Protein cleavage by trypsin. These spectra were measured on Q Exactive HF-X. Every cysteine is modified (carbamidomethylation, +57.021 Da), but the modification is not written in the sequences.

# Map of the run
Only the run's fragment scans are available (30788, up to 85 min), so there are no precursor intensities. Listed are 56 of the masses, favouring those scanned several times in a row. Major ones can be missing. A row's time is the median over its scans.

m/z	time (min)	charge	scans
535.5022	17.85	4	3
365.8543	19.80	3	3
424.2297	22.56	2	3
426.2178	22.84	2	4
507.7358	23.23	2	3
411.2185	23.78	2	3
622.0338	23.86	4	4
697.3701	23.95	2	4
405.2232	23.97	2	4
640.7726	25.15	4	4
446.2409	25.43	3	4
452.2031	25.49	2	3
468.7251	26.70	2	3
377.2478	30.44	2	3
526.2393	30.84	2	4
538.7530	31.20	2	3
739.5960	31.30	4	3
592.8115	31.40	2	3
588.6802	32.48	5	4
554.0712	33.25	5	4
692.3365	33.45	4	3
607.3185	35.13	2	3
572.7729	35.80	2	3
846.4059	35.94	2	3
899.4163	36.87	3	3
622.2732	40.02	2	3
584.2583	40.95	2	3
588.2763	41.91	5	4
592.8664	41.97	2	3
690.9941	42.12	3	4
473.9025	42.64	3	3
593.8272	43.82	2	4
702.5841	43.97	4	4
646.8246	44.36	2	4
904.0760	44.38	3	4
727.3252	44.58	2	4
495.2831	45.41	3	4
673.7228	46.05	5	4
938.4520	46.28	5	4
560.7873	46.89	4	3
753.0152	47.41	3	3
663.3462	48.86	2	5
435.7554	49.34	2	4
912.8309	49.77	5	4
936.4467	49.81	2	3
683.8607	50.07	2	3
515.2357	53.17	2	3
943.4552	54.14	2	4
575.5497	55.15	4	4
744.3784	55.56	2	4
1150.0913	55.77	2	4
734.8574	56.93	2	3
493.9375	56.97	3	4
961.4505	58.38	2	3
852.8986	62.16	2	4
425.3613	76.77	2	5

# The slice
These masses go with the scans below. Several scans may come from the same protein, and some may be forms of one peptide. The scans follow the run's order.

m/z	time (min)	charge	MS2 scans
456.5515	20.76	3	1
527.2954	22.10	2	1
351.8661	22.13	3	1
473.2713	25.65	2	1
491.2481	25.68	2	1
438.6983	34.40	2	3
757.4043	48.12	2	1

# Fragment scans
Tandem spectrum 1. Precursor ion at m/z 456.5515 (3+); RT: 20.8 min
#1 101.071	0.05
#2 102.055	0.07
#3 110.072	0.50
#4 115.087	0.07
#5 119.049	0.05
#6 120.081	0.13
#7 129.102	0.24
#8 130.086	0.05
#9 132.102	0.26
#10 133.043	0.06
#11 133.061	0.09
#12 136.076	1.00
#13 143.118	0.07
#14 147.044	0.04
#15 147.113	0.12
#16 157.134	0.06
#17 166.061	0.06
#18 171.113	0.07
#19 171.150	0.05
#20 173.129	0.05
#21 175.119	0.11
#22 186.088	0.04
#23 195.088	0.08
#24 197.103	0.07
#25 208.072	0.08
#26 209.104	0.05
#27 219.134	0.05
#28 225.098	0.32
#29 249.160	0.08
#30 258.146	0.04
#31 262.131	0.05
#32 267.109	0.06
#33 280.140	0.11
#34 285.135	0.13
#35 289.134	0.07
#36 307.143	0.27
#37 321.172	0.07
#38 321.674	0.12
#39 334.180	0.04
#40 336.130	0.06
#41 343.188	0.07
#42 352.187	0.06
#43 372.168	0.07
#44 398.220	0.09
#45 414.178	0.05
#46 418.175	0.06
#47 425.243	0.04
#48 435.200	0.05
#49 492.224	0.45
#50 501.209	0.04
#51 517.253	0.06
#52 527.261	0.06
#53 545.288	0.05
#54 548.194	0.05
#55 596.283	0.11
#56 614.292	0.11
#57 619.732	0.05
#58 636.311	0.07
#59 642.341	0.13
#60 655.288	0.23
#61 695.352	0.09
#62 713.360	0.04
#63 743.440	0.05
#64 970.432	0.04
Fragment matches:
147.113 y(1)
307.143 y(2)
435.200 y(3)
492.224 y(4)
655.288 y(5)
970.432 y(8)
398.220 b(3)
527.261 b(4)
614.292 b(5)
713.360 b(6)
129.102 y(1)-18
130.086 y(1)-17
289.134 y(2)-18
418.175 y(3)-17
596.283 b(5)-18
695.352 b(6)-18
186.088 internal-GQ
267.109 internal-HE
285.135 internal-FH
414.178 internal-FHE
501.209 internal-FHES
101.071 immonium Q
102.055 immonium E
110.072 immonium H
120.081 immonium F
133.043 immonium C(cam)
136.076 immonium Y
Match: IFHESVYGQCK
Certainty: high, 99%

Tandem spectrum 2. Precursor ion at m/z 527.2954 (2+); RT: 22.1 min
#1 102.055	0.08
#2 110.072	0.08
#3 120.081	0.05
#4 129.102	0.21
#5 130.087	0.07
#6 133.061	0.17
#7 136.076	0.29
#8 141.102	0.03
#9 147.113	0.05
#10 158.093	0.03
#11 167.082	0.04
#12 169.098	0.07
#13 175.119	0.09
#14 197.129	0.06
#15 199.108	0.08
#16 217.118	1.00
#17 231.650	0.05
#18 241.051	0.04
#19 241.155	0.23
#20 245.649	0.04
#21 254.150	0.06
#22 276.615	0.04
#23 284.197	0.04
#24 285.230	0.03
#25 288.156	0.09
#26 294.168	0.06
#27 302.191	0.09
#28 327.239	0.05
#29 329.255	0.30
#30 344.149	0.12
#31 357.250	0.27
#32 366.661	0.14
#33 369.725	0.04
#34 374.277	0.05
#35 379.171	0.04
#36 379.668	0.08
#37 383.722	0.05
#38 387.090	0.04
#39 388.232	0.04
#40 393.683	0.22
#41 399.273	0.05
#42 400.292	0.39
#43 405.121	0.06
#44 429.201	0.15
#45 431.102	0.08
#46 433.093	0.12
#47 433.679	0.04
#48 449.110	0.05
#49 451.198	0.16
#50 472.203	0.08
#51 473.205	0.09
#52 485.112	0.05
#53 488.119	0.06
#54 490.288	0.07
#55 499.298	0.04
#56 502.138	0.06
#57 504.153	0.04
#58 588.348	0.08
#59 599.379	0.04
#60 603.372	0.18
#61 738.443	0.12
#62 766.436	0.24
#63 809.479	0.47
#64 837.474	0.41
Fragment matches:
217.118 y(2)
288.156 y(3)
294.168 b(2)
490.288 b(4)
245.649 b(4)^2
603.372 b(5)
302.191 b(5)^2
766.436 b(6)
383.722 b(6)^2
837.474 b(7)
102.055 y(1)-18
199.108 y(2)-18
738.443 a(6)
809.479 a(7)
110.072 immonium H
136.076 immonium Y
Match: RHPVLYAPT
Certainty: fairly high, 95%

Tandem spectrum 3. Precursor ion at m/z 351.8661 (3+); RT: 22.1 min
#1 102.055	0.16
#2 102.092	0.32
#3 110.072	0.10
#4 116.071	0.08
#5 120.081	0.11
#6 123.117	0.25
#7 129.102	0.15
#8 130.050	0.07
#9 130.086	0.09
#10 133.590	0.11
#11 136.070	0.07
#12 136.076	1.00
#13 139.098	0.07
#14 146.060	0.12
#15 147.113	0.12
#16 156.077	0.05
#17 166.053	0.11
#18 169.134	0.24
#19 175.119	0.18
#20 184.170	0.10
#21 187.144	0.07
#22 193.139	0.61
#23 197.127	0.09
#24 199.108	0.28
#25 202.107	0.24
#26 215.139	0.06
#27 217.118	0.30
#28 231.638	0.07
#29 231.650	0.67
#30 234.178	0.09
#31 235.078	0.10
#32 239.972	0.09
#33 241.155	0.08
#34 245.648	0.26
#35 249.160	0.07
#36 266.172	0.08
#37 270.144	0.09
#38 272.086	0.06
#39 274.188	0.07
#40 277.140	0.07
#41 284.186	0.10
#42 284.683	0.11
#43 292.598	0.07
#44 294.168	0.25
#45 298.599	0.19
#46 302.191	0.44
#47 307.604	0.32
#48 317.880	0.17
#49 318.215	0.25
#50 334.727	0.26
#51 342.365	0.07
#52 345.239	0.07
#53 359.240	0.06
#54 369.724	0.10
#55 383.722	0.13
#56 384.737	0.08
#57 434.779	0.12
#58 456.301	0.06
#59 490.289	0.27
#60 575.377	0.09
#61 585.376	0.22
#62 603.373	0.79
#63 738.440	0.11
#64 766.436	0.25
Same neutral mass as scan 2, at another charge and at about the same time. The peaks in common include that scan's b(2), b(4), b(4)^2, b(5), b(5)^2, b(6), b(6)^2 and y(2).
Fragment matches:
217.118 y(2)
294.168 b(2)
490.289 b(4)
245.648 b(4)^2
603.373 b(5)
302.191 b(5)^2
766.436 b(6)
383.722 b(6)^2
102.055 y(1)-18
199.108 y(2)-18
270.144 y(3)-18
277.140 b(2)-17
266.172 a(2)
575.377 a(5)
738.440 a(6)
110.072 immonium H
136.076 immonium Y
Match: RHPVLYAPT
Certainty: high, 98%

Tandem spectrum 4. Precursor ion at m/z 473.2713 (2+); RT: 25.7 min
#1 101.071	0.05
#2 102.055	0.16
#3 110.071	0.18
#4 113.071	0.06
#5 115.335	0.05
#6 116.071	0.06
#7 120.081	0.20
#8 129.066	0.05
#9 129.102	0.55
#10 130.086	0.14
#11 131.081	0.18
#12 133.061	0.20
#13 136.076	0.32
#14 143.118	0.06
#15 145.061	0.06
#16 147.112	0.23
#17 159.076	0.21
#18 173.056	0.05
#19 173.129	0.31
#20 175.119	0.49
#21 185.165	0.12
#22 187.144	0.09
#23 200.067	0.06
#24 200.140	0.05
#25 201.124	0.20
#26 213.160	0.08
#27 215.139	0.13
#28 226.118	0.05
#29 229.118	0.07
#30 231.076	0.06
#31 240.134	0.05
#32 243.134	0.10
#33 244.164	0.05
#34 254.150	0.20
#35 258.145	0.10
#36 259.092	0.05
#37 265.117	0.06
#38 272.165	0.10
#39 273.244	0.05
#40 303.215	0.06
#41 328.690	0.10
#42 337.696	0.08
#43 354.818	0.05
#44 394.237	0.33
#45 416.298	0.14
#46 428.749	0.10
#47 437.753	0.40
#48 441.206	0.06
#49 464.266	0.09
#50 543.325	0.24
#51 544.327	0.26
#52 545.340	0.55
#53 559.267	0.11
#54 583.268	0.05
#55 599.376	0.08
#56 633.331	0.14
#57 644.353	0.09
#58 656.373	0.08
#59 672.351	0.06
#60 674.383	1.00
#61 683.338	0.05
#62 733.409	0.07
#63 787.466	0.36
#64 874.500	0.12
Fragment matches:
175.119 y(1)
303.215 y(2)
416.298 y(3)
545.340 y(4)
674.383 y(5)
337.696 y(5)^2
787.466 y(6)
394.237 y(6)^2
874.500 y(7)
437.753 y(7)^2
159.076 b(2)
656.373 y(5)-18
328.690 y(5)-18^2
428.749 y(7)-18^2
254.150 b(3)-18
131.081 a(2)
244.164 a(3)
464.266 parent-18^2
173.129 internal-SL-28
201.124 internal-SL
215.139 internal-LE-28
243.134 internal-LE
259.092 internal-EE
102.055 immonium E
Match: ASLEELKR
Certainty: high, 99%
Protein: Desmoplakin (DSP, P15924, Homo sapiens)

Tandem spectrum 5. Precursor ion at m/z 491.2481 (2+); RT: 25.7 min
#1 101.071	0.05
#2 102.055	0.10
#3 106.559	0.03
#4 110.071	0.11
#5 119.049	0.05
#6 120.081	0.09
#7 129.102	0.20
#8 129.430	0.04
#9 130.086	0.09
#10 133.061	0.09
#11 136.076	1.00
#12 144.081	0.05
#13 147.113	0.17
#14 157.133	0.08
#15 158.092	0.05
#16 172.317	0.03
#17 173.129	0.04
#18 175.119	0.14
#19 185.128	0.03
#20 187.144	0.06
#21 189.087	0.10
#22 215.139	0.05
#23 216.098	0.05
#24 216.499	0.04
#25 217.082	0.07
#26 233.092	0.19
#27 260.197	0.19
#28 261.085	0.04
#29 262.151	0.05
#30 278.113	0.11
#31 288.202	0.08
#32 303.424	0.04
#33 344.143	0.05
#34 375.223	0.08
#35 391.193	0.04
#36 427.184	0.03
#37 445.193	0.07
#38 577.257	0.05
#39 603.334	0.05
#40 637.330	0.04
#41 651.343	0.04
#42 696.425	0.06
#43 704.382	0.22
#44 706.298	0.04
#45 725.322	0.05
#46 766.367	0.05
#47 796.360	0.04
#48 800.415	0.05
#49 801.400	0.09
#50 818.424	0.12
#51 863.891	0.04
Fragment matches:
147.113 y(1)
260.197 y(2)
375.223 y(3)
637.330 y(5)
766.367 y(6)
129.102 y(1)-18
130.086 y(1)-17
102.055 immonium E
120.081 immonium F
Match: KSEDFDLK
Certainty: medium, 80%

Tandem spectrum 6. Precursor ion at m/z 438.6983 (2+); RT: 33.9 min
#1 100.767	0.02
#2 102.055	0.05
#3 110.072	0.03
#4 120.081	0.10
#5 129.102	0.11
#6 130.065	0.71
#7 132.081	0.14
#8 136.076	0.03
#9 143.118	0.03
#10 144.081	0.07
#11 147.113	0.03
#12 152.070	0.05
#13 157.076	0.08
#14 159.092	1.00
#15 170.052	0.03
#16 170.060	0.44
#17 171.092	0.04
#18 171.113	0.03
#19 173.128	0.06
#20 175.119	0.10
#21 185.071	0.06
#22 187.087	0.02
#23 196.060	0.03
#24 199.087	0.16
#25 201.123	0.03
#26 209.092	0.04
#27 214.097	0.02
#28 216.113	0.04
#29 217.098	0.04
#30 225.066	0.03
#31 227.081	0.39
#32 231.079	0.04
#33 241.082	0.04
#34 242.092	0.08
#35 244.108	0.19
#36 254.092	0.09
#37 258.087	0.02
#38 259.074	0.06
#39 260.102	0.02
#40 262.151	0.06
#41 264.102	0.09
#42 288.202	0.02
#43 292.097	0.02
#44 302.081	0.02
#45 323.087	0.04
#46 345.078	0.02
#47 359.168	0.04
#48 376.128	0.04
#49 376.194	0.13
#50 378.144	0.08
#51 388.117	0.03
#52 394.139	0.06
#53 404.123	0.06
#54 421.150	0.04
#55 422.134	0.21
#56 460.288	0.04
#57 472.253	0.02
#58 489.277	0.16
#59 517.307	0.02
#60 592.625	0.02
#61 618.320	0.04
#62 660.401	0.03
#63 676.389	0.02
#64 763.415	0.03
Fragment matches:
175.119 y(1)
288.202 y(2)
489.277 y(4)
618.320 y(5)
259.074 b(2)
388.117 b(3)
472.253 y(4)-17
231.079 a(2)
102.055 immonium E
Match: (pyro)-QM(ox)ENSLR
Certainty: fairly high, 90%

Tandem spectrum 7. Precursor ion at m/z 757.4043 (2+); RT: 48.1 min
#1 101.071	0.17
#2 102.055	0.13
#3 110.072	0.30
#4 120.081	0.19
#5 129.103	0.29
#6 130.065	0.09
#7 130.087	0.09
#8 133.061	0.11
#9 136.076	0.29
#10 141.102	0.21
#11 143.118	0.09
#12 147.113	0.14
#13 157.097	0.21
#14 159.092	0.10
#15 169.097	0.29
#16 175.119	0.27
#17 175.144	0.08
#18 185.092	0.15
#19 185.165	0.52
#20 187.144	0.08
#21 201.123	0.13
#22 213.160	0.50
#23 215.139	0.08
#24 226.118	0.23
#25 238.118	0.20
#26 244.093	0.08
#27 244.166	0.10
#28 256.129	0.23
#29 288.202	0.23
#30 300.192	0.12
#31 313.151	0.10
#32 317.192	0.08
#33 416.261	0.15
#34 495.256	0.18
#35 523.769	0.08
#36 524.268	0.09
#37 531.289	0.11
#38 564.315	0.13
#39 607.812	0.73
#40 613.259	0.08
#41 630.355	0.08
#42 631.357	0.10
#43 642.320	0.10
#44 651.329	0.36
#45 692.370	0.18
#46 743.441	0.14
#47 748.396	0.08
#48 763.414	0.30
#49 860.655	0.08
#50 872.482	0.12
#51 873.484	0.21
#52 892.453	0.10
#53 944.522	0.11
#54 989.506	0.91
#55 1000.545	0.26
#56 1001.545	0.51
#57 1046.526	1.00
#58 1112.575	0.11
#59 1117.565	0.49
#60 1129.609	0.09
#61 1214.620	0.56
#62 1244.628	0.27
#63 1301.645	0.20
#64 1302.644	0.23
Fragment matches:
175.119 y(1)
288.202 y(2)
564.315 y(4)
692.370 y(5)
763.414 y(6)
892.453 y(7)
989.506 y(8)
495.256 y(8)^2
1046.526 y(9)
523.769 y(9)^2
1117.565 y(10)
1214.620 y(11)
607.812 y(11)^2
1301.645 y(12)
651.329 y(12)^2
213.160 b(2)
300.192 b(3)
642.320 y(12)-18^2
185.165 a(2)
748.396 parent-18^2
141.102 internal-PA-28
169.097 internal-PA
185.092 internal-SP
201.123 internal-LS
226.118 internal-PAG
238.118 internal-SPA-18
256.129 internal-SPA
313.151 internal-SPAG
101.071 immonium Q
102.055 immonium E
120.081 immonium F
524.268 y(9)^2 iso1
1302.644 y(12) iso1
Match: VLSPAGPEAQFELR
Certainty: high, 99%
Looks chimeric with: VGIDQGAEIVDVAAR, 2+, precursor 756.91. Ions: b(2) 157.097, y(3) 317.192, y(4) 416.261, y(5) 531.289, y(6) 630.355, y(7) 743.441, y(8) 872.482, y(10) 1000.545

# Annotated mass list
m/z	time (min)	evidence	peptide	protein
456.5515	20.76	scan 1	IFHESVYGQCK	-
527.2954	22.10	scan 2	RHPVLYAPT	-
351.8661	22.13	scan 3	RHPVLYAPT	-
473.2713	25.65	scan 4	ASLEELKR	DSP
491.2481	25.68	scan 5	KSEDFDLK (uncertain)	-
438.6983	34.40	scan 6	(pyro)-QM(ox)ENSLR	-
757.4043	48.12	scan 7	VLSPAGPEAQFELR	-